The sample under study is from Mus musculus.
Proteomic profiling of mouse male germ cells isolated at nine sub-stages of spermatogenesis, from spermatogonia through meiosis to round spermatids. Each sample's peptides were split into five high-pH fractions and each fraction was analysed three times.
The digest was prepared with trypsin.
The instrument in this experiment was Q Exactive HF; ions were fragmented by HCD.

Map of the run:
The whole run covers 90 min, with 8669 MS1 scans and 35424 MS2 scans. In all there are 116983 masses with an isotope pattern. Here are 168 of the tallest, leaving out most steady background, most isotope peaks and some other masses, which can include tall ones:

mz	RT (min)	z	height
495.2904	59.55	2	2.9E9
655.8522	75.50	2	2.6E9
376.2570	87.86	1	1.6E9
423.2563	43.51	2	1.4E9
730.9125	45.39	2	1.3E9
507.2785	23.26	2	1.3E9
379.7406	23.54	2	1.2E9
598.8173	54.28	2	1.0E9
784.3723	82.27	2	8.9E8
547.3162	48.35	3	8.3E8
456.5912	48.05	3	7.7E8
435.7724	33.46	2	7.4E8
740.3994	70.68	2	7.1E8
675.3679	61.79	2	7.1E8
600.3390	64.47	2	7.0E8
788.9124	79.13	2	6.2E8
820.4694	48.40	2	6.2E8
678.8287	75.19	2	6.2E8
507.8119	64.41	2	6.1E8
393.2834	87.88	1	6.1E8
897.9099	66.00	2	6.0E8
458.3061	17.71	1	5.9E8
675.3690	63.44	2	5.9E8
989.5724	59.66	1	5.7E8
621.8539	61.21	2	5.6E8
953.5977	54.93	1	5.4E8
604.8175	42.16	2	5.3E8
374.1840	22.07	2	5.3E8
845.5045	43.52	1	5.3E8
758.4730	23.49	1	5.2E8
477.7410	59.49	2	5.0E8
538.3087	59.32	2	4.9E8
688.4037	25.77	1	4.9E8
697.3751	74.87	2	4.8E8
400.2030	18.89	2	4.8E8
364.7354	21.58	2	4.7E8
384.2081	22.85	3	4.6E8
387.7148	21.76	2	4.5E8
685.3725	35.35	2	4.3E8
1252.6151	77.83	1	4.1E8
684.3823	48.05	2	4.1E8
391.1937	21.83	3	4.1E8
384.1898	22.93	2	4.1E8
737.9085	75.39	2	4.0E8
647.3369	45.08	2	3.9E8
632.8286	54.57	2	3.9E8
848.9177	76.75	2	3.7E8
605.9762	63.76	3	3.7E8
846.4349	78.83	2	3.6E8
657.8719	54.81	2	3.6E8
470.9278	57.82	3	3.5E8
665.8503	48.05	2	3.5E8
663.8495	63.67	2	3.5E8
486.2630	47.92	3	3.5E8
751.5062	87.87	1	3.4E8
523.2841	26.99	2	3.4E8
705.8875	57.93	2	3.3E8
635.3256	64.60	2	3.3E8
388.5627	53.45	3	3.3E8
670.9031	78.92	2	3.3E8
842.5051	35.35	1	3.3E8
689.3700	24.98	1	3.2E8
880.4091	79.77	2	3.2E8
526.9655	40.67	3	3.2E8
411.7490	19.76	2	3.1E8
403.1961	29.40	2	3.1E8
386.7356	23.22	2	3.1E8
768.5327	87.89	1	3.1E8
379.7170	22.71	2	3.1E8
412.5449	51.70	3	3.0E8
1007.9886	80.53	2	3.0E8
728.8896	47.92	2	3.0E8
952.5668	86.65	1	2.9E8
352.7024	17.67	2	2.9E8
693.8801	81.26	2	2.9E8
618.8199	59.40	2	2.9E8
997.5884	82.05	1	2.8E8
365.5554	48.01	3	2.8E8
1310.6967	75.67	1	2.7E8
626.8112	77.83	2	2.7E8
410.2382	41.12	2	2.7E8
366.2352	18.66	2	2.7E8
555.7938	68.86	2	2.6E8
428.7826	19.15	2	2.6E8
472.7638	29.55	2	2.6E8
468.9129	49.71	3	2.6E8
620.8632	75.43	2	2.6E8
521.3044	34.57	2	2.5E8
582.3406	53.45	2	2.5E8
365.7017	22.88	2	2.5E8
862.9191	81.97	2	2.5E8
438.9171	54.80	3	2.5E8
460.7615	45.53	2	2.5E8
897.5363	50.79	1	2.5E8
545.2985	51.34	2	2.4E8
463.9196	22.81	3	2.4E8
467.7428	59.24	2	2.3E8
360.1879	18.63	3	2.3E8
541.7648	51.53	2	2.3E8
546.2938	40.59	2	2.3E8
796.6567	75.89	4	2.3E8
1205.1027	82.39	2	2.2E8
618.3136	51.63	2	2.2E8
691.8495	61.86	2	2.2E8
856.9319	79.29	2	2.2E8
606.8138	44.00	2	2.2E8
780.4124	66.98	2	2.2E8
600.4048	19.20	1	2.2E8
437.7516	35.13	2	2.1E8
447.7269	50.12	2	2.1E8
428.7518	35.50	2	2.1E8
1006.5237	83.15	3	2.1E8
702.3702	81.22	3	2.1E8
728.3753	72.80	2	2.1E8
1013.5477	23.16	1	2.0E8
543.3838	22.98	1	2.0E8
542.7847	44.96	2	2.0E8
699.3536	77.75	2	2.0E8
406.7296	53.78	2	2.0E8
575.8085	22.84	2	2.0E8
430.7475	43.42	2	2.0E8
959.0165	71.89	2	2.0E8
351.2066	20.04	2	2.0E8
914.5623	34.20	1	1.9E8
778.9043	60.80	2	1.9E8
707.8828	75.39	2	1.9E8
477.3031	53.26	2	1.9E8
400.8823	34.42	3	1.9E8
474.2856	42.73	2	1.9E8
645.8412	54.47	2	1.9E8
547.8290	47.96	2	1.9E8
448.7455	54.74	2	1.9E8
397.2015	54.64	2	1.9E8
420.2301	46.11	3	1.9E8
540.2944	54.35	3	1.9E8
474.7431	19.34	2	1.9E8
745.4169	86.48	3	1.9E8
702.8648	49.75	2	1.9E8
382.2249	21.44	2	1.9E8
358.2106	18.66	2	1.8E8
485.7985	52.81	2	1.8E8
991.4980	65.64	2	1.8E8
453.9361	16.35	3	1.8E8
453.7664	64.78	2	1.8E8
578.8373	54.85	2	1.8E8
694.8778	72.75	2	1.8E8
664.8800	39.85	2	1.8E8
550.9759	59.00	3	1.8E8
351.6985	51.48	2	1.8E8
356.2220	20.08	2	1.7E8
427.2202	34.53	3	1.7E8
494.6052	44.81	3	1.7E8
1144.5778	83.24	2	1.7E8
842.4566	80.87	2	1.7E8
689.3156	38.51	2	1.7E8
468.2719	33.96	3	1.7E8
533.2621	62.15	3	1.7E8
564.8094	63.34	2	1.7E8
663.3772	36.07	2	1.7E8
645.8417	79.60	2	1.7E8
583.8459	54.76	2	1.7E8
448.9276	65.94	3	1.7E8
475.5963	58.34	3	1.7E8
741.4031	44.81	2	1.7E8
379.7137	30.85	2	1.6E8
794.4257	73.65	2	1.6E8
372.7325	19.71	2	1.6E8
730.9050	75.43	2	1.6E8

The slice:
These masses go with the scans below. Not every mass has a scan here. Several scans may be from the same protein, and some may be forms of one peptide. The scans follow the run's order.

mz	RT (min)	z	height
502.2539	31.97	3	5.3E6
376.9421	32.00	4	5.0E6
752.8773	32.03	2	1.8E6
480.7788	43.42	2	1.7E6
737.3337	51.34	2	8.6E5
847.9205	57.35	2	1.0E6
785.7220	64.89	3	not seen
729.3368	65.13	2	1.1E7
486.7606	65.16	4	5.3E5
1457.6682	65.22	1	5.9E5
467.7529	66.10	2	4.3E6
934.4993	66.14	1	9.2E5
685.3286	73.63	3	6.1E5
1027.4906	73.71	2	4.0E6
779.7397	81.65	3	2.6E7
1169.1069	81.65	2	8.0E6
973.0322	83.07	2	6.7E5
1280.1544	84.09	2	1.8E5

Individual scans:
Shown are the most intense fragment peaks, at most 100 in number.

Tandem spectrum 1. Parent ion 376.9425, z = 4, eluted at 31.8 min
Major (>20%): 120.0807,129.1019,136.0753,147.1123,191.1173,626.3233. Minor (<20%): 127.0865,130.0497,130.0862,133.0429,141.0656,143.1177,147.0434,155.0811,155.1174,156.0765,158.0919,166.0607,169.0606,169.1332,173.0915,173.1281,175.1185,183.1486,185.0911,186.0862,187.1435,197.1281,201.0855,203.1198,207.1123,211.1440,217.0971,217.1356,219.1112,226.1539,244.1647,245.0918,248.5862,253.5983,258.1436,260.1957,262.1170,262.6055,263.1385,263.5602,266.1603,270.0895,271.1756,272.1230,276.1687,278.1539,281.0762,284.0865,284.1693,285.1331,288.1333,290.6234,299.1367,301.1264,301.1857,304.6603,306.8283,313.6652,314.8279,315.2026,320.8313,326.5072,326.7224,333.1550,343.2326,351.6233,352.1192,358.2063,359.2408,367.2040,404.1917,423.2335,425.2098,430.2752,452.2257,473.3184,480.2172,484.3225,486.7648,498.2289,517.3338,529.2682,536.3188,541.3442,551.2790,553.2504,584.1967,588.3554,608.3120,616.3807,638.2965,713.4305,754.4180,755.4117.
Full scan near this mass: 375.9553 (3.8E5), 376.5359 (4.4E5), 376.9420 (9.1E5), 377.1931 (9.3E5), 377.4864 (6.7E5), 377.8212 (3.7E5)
Ranked matches:
1) AFNAEAFKPGSTHK, firm
Source protein: Protein RRP5 homolog (Pdcd11, Q6NS46)
Peak identities: 147.1123 y1 | 284.1693 y2 | 529.2682 y5 | 626.3233 y6 | 313.6652 y6^2 | 754.4180 y7 | 486.7648 y9^2 | 219.1112 b2 | 333.1550 b3 | 404.1917 b4 | 129.1019 y1-H2O | 130.0862 y1-NH3 | 266.1603 y2-H2O | 367.2040 y3-H2O | 608.3120 y6-H2O | 304.6603 y6-H2O^2 | 191.1173 a2 | 272.1230 AEA internal | 480.2172 PGSTH internal | 120.0807 imm. F

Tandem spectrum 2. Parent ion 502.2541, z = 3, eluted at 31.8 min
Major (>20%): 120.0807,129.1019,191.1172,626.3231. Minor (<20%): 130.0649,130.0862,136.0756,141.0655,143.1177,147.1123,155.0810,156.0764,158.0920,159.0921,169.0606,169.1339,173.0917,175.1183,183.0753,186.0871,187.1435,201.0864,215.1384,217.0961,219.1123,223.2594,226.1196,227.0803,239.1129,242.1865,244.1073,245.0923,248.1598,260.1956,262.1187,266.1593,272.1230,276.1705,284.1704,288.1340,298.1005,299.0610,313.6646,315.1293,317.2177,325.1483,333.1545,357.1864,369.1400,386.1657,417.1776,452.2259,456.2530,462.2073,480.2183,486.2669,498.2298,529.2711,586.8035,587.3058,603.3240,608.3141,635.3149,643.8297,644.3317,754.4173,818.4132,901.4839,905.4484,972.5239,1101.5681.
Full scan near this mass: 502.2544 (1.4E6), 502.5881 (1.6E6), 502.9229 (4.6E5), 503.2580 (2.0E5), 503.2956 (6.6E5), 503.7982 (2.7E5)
The same neutral mass as scan 1, in a different charge state and at about the same time. Recurring here: scan 1's b2, b3, y1, y2, y5, y6, y6^2 and y7.
Ranked matches:
1) AFNAEAFKPGSTHK, firm
Source protein: Protein RRP5 homolog (Pdcd11, Q6NS46)
Peak identities: 147.1123 y1 | 284.1704 y2 | 529.2711 y5 | 626.3231 y6 | 313.6646 y6^2 | 754.4173 y7 | 901.4839 y8 | 972.5239 y9 | 1101.5681 y10 | 586.8035 y11^2 | 643.8297 y12^2 | 219.1123 b2 | 333.1545 b3 | 129.1019 y1-H2O | 130.0862 y1-NH3 | 266.1593 y2-H2O | 608.3141 y6-H2O | 635.3149 y12-NH3^2 | 191.1172 a2 | 155.0810 PG internal | 158.0920 NA-CO internal | 173.0917 AE-CO internal | 183.0753 AE-H2O internal | 186.0871 NA internal | 201.0864 AE internal | 239.1129 TH internal | 262.1187 FN internal | 272.1230 AEA internal | 276.1705 FK internal | 315.1293 NAE internal | 386.1657 NAEA internal | 480.2183 PGSTH internal | 120.0807 imm. F | 644.3317 y12^2 iso1

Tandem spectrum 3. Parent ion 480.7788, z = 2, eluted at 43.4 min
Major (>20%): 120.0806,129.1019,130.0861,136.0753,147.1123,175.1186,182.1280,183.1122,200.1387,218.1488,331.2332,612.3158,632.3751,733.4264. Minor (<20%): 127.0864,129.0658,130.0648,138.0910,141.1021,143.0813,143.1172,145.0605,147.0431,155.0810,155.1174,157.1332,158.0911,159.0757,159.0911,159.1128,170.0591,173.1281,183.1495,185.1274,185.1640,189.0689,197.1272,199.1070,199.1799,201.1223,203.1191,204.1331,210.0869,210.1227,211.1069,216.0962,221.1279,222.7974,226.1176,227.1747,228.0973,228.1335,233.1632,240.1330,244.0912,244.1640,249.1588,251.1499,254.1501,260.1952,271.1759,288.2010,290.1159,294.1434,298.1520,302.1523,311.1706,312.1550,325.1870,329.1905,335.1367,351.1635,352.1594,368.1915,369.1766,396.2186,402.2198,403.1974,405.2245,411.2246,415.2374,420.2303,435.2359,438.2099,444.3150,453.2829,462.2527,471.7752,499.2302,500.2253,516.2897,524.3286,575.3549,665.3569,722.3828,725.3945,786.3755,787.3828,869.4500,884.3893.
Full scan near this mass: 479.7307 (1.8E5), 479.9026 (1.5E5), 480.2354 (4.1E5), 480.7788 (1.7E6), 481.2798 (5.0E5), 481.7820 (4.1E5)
Ranked matches:
1) QVTGMLLAK, firm
Source protein: Heat shock 70 kDa protein 4L (Hspa4l, P48722)
Peak identities: 147.1123 y1 | 218.1488 y2 | 331.2332 y3 | 444.3150 y4 | 575.3549 y5 | 632.3751 y6 | 733.4264 y7 | 228.1335 b2 | 129.1019 y1-H2O | 130.0861 y1-NH3 | 201.1223 y2-NH3 | 210.1227 b2-H2O | 211.1069 b2-NH3 | 311.1706 b3-H2O | 312.1550 b3-NH3 | 368.1915 b4-H2O | 369.1766 b4-NH3 | 499.2302 b5-H2O | 612.3158 b6-H2O | 725.3945 b7-H2O | 200.1387 a2 | 471.7752 parent-H2O^2 | 290.1159 TGM internal | 302.1523 GML internal | 403.1974 TGML internal | 415.2374 GMLL internal

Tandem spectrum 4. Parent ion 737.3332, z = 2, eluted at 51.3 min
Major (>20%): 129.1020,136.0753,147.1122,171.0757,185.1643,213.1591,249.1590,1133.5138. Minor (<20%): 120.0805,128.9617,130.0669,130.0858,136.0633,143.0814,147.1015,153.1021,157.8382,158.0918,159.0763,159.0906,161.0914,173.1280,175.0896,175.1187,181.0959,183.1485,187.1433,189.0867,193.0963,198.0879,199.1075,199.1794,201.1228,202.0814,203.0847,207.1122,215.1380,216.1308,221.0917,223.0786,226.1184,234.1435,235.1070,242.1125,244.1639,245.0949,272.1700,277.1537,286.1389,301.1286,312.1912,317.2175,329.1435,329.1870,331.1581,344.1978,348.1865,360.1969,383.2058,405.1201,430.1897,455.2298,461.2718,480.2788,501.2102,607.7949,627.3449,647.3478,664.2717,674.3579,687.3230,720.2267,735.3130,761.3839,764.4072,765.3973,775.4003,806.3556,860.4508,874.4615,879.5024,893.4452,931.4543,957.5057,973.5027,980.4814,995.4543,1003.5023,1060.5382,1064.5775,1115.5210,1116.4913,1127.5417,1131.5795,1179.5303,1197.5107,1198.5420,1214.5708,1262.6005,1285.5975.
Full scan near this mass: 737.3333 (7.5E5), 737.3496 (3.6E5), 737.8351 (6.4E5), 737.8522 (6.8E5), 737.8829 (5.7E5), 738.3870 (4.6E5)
Ranked matches:
1) YISDSM[+15.9949]NWLNSK, firm
Source protein: Heat shock 70 kDa protein 4L (Hspa4l, P48722)
Peak identities: 147.1122 y1 | 234.1435 y2 | 348.1865 y3 | 461.2718 y4 | 647.3478 y5 | 761.3839 y6 | 995.4543 y8 | 1197.5107 y10 | 277.1537 b2 | 129.1020 y1-H2O | 130.0858 y1-NH3 | 216.1308 y2-H2O | 331.1581 y3-NH3 | 931.4543 y8-CH4SO | 1133.5138 y10-CH4SO | 249.1590 a2 | 136.0753 imm. Y | 159.0906 imm. W
Further peaks fit a co-eluting peptide: TSASFSEHFYGLK (2+), giving 189.0867 b2 | 317.2175 y3 | 480.2788 y4 | 627.3449 y5 | 764.4072 y6 | 893.4452 y7 | 980.4814 y8 | 1127.5417 y9 | 1214.5708 y10

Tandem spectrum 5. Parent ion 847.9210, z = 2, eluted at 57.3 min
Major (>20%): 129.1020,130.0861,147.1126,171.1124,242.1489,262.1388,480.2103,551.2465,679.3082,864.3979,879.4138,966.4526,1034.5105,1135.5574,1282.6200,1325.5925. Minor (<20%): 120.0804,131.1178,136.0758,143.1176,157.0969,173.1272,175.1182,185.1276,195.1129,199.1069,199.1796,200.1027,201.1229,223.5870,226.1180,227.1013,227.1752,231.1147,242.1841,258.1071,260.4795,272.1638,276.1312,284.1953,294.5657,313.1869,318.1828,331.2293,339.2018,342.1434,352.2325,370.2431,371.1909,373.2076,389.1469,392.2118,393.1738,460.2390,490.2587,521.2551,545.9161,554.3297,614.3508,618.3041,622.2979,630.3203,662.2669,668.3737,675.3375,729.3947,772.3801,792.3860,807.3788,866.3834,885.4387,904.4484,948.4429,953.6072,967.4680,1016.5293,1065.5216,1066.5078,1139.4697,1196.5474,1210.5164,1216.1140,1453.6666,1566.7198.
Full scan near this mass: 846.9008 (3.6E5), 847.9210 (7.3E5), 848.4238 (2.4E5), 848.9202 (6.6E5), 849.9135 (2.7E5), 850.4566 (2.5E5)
Ranked matches:
1) KLQEMVSSIQASMDK, firm
Source protein: Deubiquitinating protein VCPIP1 (Vcpip1, Q8CDG3)
Peak identities: 147.1126 y1 | 262.1388 y2 | 393.1738 y3 | 480.2103 y4 | 551.2465 y5 | 679.3082 y6 | 792.3860 y7 | 879.4138 y8 | 966.4526 y9 | 1065.5216 y10 | 1196.5474 y11 | 1325.5925 y12 | 1453.6666 y13 | 1566.7198 y14 | 242.1841 b2 | 370.2431 b3 | 630.3203 b5 | 729.3947 b6 | 1016.5293 b9 | 129.1020 y1-H2O | 130.0861 y1-NH3 | 662.2669 y6-NH3 | 948.4429 y9-H2O | 352.2325 b3-H2O | 885.4387 b8-H2O | 313.1869 IQA internal | 371.1909 LQE internal | 389.1469 QEM internal
Further peaks fit a co-eluting peptide: GVLSQAMVMC[+57.0215]ASSPEK (2+), giving 157.0969 b2 | 373.2076 y3 | 460.2390 y4 | 618.3041 y6 | 1210.5164 y11

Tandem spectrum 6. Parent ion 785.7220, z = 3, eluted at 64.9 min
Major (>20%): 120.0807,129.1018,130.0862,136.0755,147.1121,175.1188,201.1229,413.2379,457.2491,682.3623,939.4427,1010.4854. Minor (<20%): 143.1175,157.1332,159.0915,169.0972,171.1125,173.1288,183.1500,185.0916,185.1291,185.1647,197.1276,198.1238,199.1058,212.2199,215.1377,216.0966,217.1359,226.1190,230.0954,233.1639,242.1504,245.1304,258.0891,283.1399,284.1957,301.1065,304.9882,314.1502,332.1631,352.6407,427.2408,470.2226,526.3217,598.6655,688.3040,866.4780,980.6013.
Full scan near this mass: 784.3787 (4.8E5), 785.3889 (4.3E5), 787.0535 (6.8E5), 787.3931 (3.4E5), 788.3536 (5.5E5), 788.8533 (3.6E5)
Ranked matches:
1) MLSLIGDAAASQSVAPC[+57.0215]PQPGQR picked at isotope +1, good
Source protein: tRNA-queuosine alpha-mannosyltransferase (Gtdc1, Q8BW56)
Peak identities: 175.1188 y1 | 457.2491 y4 | 682.3623 y6 | 939.4427 y8 | 470.2226 y8^2 | 1010.4854 y9 | 245.1304 b2 | 332.1631 b3 | 314.1502 b3-H2O | 427.2408 b4-H2O | 217.1359 a2 | 283.1399 QPG internal | 284.1957 LIG internal

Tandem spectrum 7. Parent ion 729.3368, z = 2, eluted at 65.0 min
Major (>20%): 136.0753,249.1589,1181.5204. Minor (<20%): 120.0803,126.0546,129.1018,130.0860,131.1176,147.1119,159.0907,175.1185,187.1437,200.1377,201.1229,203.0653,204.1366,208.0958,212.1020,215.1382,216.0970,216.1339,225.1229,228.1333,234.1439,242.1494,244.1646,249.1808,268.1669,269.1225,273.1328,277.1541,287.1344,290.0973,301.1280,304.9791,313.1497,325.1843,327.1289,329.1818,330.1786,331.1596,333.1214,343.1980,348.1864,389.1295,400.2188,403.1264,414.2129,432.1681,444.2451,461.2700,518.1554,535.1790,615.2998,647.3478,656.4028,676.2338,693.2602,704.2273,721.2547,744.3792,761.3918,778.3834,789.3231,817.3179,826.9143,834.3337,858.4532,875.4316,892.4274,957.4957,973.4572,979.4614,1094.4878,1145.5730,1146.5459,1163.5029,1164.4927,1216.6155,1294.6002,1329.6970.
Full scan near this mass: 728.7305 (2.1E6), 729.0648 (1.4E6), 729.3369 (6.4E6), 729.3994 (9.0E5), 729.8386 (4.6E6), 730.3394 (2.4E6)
Compared with scan 4, this peptide measures about 15.99 Da lighter. Recurring here: scan 4's b2, y1, y2, y3, y4, y5 and y6. Moved by the same mass: that scan's y8 to 979.4614, y10 to 1181.5204.
Ranked matches:
1) YISDSMNWLNSK, firm
Source protein: Heat shock 70 kDa protein 4L (Hspa4l, P48722)
Peak identities: 147.1119 y1 | 234.1439 y2 | 348.1864 y3 | 461.2700 y4 | 647.3478 y5 | 761.3918 y6 | 892.4274 y7 | 979.4614 y8 | 1094.4878 y9 | 1181.5204 y10 | 1294.6002 y11 | 277.1541 b2 | 129.1018 y1-H2O | 130.0860 y1-NH3 | 216.1339 y2-H2O | 330.1786 y3-H2O | 331.1596 y3-NH3 | 444.2451 y4-NH3 | 1163.5029 y10-H2O | 1164.4927 y10-NH3 | 249.1589 a2 | 200.1377 LN-CO internal | 201.1229 IS internal | 203.0653 SD internal | 228.1333 LN internal | 273.1328 NW-CO internal | 290.0973 SDS internal | 301.1280 NW internal | 333.1214 SMN internal | 414.2129 NWL internal | 432.1681 MNW internal | 136.0753 imm. Y | 159.0907 imm. W

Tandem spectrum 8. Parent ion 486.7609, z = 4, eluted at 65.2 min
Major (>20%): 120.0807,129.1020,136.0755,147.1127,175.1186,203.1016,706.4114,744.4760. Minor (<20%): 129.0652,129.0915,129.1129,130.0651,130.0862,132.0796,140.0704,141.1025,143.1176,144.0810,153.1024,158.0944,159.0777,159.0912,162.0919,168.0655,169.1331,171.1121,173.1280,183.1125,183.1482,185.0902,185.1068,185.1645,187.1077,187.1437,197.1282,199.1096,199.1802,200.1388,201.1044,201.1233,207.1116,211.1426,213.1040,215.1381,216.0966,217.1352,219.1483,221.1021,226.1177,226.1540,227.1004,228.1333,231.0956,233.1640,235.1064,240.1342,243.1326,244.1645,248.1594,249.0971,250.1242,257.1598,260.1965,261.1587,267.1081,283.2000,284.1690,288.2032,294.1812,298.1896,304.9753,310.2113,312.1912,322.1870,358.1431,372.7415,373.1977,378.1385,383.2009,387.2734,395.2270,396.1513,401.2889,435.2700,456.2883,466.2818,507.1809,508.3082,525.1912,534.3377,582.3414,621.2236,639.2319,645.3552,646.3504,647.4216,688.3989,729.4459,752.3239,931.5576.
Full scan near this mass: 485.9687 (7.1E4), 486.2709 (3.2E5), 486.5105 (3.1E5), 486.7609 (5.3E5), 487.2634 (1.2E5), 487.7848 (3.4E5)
Ranked matches:
1) EHEENIFIPKPTLFTK picked at isotope +1, firm
Source protein: Progesterone immunomodulatory binding factor 1 (Pibf1, E9Q6K3)
Peak identities: 147.1127 y1 | 248.1594 y2 | 395.2270 y3 | 508.3082 y4 | 706.4114 y6 | 931.5576 y8 | 466.2818 y8^2 | 267.1081 b2 | 396.1513 b3 | 525.1912 b4 | 639.2319 b5 | 752.3239 b6 | 129.1020 y1-H2O | 130.0862 y1-NH3 | 688.3989 y6-H2O | 249.0971 b2-H2O | 378.1385 b3-H2O | 507.1809 b4-H2O | 621.2236 b5-H2O | 294.1812 PTL-H2O internal | 312.1912 PTL internal | 120.0807 imm. F

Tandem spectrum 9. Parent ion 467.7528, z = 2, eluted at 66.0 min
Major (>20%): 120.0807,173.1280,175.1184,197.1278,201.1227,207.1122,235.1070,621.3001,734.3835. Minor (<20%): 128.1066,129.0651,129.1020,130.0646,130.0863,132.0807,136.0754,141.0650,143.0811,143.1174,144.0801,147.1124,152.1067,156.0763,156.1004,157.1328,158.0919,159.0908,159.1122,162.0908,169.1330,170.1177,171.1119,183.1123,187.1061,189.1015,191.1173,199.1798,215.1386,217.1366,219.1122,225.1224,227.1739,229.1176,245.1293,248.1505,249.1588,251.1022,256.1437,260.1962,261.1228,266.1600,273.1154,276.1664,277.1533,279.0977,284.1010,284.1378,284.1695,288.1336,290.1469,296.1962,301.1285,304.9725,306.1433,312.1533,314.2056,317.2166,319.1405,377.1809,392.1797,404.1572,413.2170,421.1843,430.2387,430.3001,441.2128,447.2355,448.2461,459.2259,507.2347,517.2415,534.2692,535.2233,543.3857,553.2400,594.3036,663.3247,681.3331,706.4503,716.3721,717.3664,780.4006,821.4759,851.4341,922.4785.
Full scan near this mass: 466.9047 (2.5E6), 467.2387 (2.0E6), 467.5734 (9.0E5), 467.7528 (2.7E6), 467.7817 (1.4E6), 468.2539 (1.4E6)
Ranked matches:
1) SILSLMDR, firm
Source protein: Protein FAM118A (Fam118a, Q91YN1)
Peak identities: 175.1184 y1 | 290.1469 y2 | 421.1843 y3 | 534.2692 y4 | 621.3001 y5 | 734.3835 y6 | 201.1227 b2 | 314.2056 b3 | 158.0919 y1-NH3 | 273.1154 y2-NH3 | 404.1572 y3-NH3 | 517.2415 y4-NH3 | 716.3721 y6-H2O | 183.1123 b2-H2O | 296.1962 b3-H2O | 173.1280 a2
Further peaks fit a co-eluting peptide: LDYILGLK (2+), giving 147.1124 y1 | 229.1176 b2 | 260.1962 y2 | 317.2166 y3 | 392.1797 b3 | 430.3001 y4 | 543.3857 y5 | 706.4503 y6 | 821.4759 y7

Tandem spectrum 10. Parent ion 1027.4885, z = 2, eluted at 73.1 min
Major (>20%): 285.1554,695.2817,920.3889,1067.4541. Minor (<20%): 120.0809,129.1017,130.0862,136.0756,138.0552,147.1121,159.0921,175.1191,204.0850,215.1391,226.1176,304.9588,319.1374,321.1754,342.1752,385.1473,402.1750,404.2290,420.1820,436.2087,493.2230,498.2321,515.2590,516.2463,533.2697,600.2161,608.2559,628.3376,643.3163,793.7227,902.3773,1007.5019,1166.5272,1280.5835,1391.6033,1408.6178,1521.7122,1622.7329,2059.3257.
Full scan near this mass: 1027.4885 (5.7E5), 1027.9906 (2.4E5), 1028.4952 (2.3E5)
Ranked matches:
1) IGNFTIQNVFPQSDGDSSK, firm
Source protein: Heat shock 70 kDa protein 4L (Hspa4l, P48722)
Peak identities: 147.1121 y1 | 321.1754 y3 | 493.2230 y5 | 608.2559 y6 | 695.2817 y7 | 920.3889 y9 | 1067.4541 y10 | 1166.5272 y11 | 1280.5835 y12 | 1408.6178 y13 | 1521.7122 y14 | 285.1554 b3 | 533.2697 b5 | 129.1017 y1-H2O | 130.0862 y1-NH3 | 902.3773 y9-H2O | 1391.6033 y13-NH3 | 515.2590 b5-H2O | 516.2463 b5-NH3 | 628.3376 b6-H2O | 215.1391 TI internal | 226.1176 PQ internal | 319.1374 GNF internal | 342.1752 QNV internal | 120.0809 imm. F

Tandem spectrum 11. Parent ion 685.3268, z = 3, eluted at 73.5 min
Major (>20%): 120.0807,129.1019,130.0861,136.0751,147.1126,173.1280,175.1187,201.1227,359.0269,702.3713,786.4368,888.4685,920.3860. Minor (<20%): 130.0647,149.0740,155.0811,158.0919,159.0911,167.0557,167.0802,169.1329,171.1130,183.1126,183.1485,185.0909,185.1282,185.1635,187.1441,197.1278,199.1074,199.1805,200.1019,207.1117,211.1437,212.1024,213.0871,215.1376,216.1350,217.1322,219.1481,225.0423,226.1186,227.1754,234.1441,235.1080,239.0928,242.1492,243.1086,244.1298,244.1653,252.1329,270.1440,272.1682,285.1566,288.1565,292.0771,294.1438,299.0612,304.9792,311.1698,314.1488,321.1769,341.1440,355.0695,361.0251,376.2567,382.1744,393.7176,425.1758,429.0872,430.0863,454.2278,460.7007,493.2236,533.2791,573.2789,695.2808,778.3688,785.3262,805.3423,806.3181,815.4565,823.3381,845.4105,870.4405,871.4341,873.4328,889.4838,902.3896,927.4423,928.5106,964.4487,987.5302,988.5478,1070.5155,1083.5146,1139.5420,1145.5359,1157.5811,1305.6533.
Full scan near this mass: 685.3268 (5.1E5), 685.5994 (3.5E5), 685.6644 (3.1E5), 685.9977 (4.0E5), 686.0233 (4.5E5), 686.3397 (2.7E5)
The same neutral mass as scan 10, at another charge and at about the same time. Shared peaks include that scan's b3, b5, y1, y3, y5, y7 and y9.
Ranked matches:
1) IGNFTIQNVFPQSDGDSSK, firm
Source protein: Heat shock 70 kDa protein 4L (Hspa4l, P48722)
Peak identities: 147.1126 y1 | 234.1441 y2 | 321.1769 y3 | 493.2236 y5 | 695.2808 y7 | 823.3381 y8 | 920.3860 y9 | 460.7007 y9^2 | 171.1130 b2 | 285.1566 b3 | 533.2791 b5 | 888.4685 b8 | 987.5302 b9 | 129.1019 y1-H2O | 130.0861 y1-NH3 | 216.1350 y2-H2O | 805.3423 y8-H2O | 806.3181 y8-NH3 | 902.3896 y9-H2O | 870.4405 b8-H2O | 871.4341 b8-NH3 | 120.0807 imm. F

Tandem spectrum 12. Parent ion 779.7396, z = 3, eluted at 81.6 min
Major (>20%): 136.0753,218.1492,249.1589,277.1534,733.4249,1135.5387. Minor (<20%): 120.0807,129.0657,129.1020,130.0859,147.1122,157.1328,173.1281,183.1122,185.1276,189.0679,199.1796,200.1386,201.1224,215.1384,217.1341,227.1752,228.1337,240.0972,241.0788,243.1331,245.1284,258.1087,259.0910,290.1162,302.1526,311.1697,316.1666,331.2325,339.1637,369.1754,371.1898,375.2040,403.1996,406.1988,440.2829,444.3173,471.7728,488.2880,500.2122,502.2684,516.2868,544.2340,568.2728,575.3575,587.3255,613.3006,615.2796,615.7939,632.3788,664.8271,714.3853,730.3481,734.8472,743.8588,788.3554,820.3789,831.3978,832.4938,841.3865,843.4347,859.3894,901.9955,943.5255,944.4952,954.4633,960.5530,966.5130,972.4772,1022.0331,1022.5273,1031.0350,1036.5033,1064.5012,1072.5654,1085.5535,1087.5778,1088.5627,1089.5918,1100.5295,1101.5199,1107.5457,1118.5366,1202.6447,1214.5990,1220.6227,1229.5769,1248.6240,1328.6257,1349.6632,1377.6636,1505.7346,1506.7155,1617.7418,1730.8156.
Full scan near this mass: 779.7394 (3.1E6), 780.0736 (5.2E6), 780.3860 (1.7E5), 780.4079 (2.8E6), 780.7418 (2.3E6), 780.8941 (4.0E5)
Compared with scan 3, this peptide measures about 1376.65 Da heavier. Shared peaks include scan 3's y1, y2, y3, y4, y5, y6 and y7.
Ranked matches:
1) YLEEERPFAIEQVTGMLLAK, firm
Source protein: Heat shock 70 kDa protein 4L (Hspa4l, P48722)
Peak identities: 147.1122 y1 | 218.1492 y2 | 331.2325 y3 | 444.3173 y4 | 575.3575 y5 | 632.3788 y6 | 733.4249 y7 | 832.4938 y8 | 960.5530 y9 | 1089.5918 y10 | 901.9955 y16^2 | 966.5130 y17^2 | 1031.0350 y18^2 | 1087.5778 y19^2 | 277.1534 b2 | 406.1988 b3 | 820.3789 b6 | 1064.5012 b8 | 1135.5387 b9 | 568.2728 b9^2 | 1248.6240 b10 | 1377.6636 b11 | 1505.7346 b12 | 129.1020 y1-H2O | 130.0859 y1-NH3 | 200.1386 y2-H2O | 201.1224 y2-NH3 | 943.5255 y9-NH3 | 471.7728 y9-H2O^2 | 1072.5654 y10-NH3 | 1022.0331 y18-H2O^2 | 1022.5273 y18-NH3^2 | 249.1589 a2 | 1036.5033 a8 | 1107.5457 a9 | 1220.6227 a10 | 1349.6632 a11 | 157.1328 AI-CO internal | 185.1276 AI internal | 189.0679 GM internal | 199.1796 LL-CO internal | 215.1384 LE-CO internal | 217.1341 PF-CO internal | 227.1752 LL internal | 228.1337 QV internal | 240.0972 EQ-H2O internal | 243.1331 LE internal | 245.1284 PF internal | 258.1087 EQ internal | 259.0910 EE internal | 290.1162 TGM internal | 302.1526 GML internal | 316.1666 PFA internal | 371.1898 IEQ internal | 403.1996 TGML internal | 544.2340 EEER internal | 120.0807 imm. F | 136.0753 imm. Y

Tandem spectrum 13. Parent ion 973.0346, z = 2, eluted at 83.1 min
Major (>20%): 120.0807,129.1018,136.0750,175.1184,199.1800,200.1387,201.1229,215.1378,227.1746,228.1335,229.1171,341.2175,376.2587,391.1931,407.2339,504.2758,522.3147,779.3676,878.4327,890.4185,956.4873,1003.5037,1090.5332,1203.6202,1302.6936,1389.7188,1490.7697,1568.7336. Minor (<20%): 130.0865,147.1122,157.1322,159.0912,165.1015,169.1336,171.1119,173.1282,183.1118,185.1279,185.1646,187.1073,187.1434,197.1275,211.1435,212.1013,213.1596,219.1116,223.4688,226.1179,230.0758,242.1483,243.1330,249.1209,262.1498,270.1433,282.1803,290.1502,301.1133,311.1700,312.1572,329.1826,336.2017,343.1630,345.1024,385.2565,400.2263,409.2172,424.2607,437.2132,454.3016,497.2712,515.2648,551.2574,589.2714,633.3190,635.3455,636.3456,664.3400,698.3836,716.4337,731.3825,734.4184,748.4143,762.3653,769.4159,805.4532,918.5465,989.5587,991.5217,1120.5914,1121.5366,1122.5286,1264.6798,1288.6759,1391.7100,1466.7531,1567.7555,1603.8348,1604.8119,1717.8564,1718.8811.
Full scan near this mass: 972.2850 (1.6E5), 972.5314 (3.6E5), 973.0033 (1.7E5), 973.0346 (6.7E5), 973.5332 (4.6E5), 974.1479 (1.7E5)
Ranked matches:
1) IINLTSVLSLQEEISER picked at isotope +1, firm
Source protein: DNA mismatch repair protein Mlh1 (Mlh1, Q9JK91)
Peak identities: 175.1184 y1 | 391.1931 y3 | 504.2758 y4 | 633.3190 y5 | 762.3653 y6 | 890.4185 y7 | 1003.5037 y8 | 1090.5332 y9 | 1203.6202 y10 | 1302.6936 y11 | 1389.7188 y12 | 1490.7697 y13 | 227.1746 b2 | 341.2175 b3 | 454.3016 b4 | 199.1800 a2 | 311.1700 NLT-H2O internal | 329.1826 NLT internal

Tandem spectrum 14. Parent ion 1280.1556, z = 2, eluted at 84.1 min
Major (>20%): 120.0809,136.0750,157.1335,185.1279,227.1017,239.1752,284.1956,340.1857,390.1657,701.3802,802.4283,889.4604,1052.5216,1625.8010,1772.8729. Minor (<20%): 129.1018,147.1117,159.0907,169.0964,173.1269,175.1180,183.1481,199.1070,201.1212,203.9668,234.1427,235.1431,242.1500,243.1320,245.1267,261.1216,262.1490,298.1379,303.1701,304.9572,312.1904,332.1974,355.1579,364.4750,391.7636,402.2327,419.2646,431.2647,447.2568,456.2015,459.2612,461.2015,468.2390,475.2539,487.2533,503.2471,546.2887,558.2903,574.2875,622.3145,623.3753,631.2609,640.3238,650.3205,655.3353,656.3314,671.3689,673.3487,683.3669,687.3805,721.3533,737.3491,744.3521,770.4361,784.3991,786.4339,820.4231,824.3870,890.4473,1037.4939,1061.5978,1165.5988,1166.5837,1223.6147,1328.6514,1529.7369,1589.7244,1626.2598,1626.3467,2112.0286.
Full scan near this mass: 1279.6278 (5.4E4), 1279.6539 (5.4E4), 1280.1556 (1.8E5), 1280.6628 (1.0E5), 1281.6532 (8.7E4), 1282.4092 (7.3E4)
Ranked matches:
1) ALVYPEIFPAEYLYSTPEQLSK picked at isotope +1, firm
Source protein: tRNA-queuosine alpha-mannosyltransferase (Gtdc1, Q8BW56)
Peak identities: 147.1117 y1 | 234.1427 y2 | 701.3802 y6 | 802.4283 y7 | 889.4604 y8 | 1052.5216 y9 | 1165.5988 y10 | 1328.6514 y11 | 1625.8010 y14 | 1772.8729 y15 | 2112.0286 y18 | 185.1279 b2 | 284.1956 b3 | 447.2568 b4 | 673.3487 b6 | 786.4339 b7 | 129.1018 y1-H2O | 683.3669 y6-H2O | 656.3314 y11-NH3^2 | 655.3353 b6-H2O | 157.1335 a2 | 419.2646 a4 | 169.0964 PA internal | 173.1269 LS-CO internal | 199.1070 TP internal | 201.1212 LS internal | 227.1017 PE internal | 242.1500 QL internal | 243.1320 EI internal | 245.1267 FP internal | 261.1216 YP internal | 298.1379 PAE internal | 340.1857 PEI internal | 355.1579 PEQ internal | 390.1657 YPE internal | 461.2015 PAEY internal | 468.2390 PEQL internal | 487.2533 PEIF internal | 503.2471 YPEI internal | 574.2875 PAEYL internal | 737.3491 PAEYLY internal | 120.0809 imm. F | 136.0750 imm. Y

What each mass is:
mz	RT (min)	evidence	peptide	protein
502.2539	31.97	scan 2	AFNAEAFKPGSTHK	Pdcd11
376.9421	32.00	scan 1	AFNAEAFKPGSTHK	Pdcd11
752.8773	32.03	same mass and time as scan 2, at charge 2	AFNAEAFKPGSTHK	Pdcd11
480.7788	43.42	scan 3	QVTGMLLAK	Hspa4l
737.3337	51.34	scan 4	YISDSM[+15.9949]NWLNSK	Hspa4l
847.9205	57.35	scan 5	KLQEMVSSIQASMDK	Vcpip1
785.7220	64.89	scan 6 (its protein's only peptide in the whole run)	MLSLIGDAAASQSVAPC[+57.0215]PQPGQR picked at isotope +1	Gtdc1 (rests on one peptide)
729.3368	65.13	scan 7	YISDSMNWLNSK	Hspa4l
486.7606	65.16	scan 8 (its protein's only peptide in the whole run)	EHEENIFIPKPTLFTK picked at isotope +1	Pibf1 (rests on one peptide)
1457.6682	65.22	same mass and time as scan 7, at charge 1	YISDSMNWLNSK	Hspa4l
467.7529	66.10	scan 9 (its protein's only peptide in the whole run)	SILSLMDR	Fam118a (rests on one peptide)
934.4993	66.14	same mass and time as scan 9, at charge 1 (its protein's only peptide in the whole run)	SILSLMDR	Fam118a (rests on one peptide)
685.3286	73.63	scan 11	IGNFTIQNVFPQSDGDSSK	Hspa4l
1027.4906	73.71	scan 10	IGNFTIQNVFPQSDGDSSK	Hspa4l
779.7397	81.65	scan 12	YLEEERPFAIEQVTGMLLAK	Hspa4l
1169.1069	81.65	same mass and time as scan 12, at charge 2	YLEEERPFAIEQVTGMLLAK	Hspa4l
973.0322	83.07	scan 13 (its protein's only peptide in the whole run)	IINLTSVLSLQEEISER picked at isotope +1	Mlh1 (rests on one peptide)
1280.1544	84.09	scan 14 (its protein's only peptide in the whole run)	ALVYPEIFPAEYLYSTPEQLSK picked at isotope +1	Gtdc1 (rests on one peptide)

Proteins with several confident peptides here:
- Scans 3, 4, 7, 10, 11 and 12: 4 peptides of Heat shock 70 kDa protein 4L (Hspa4l, P48722). These scans cover residues 105-124, 459-477 and 740-751 of its 838 residues.
- Scans 6 and 14: 2 peptides of tRNA-queuosine alpha-mannosyltransferase (Gtdc1, Q8BW56). These scans cover residues 187-209 and 379-400 of its 445 residues.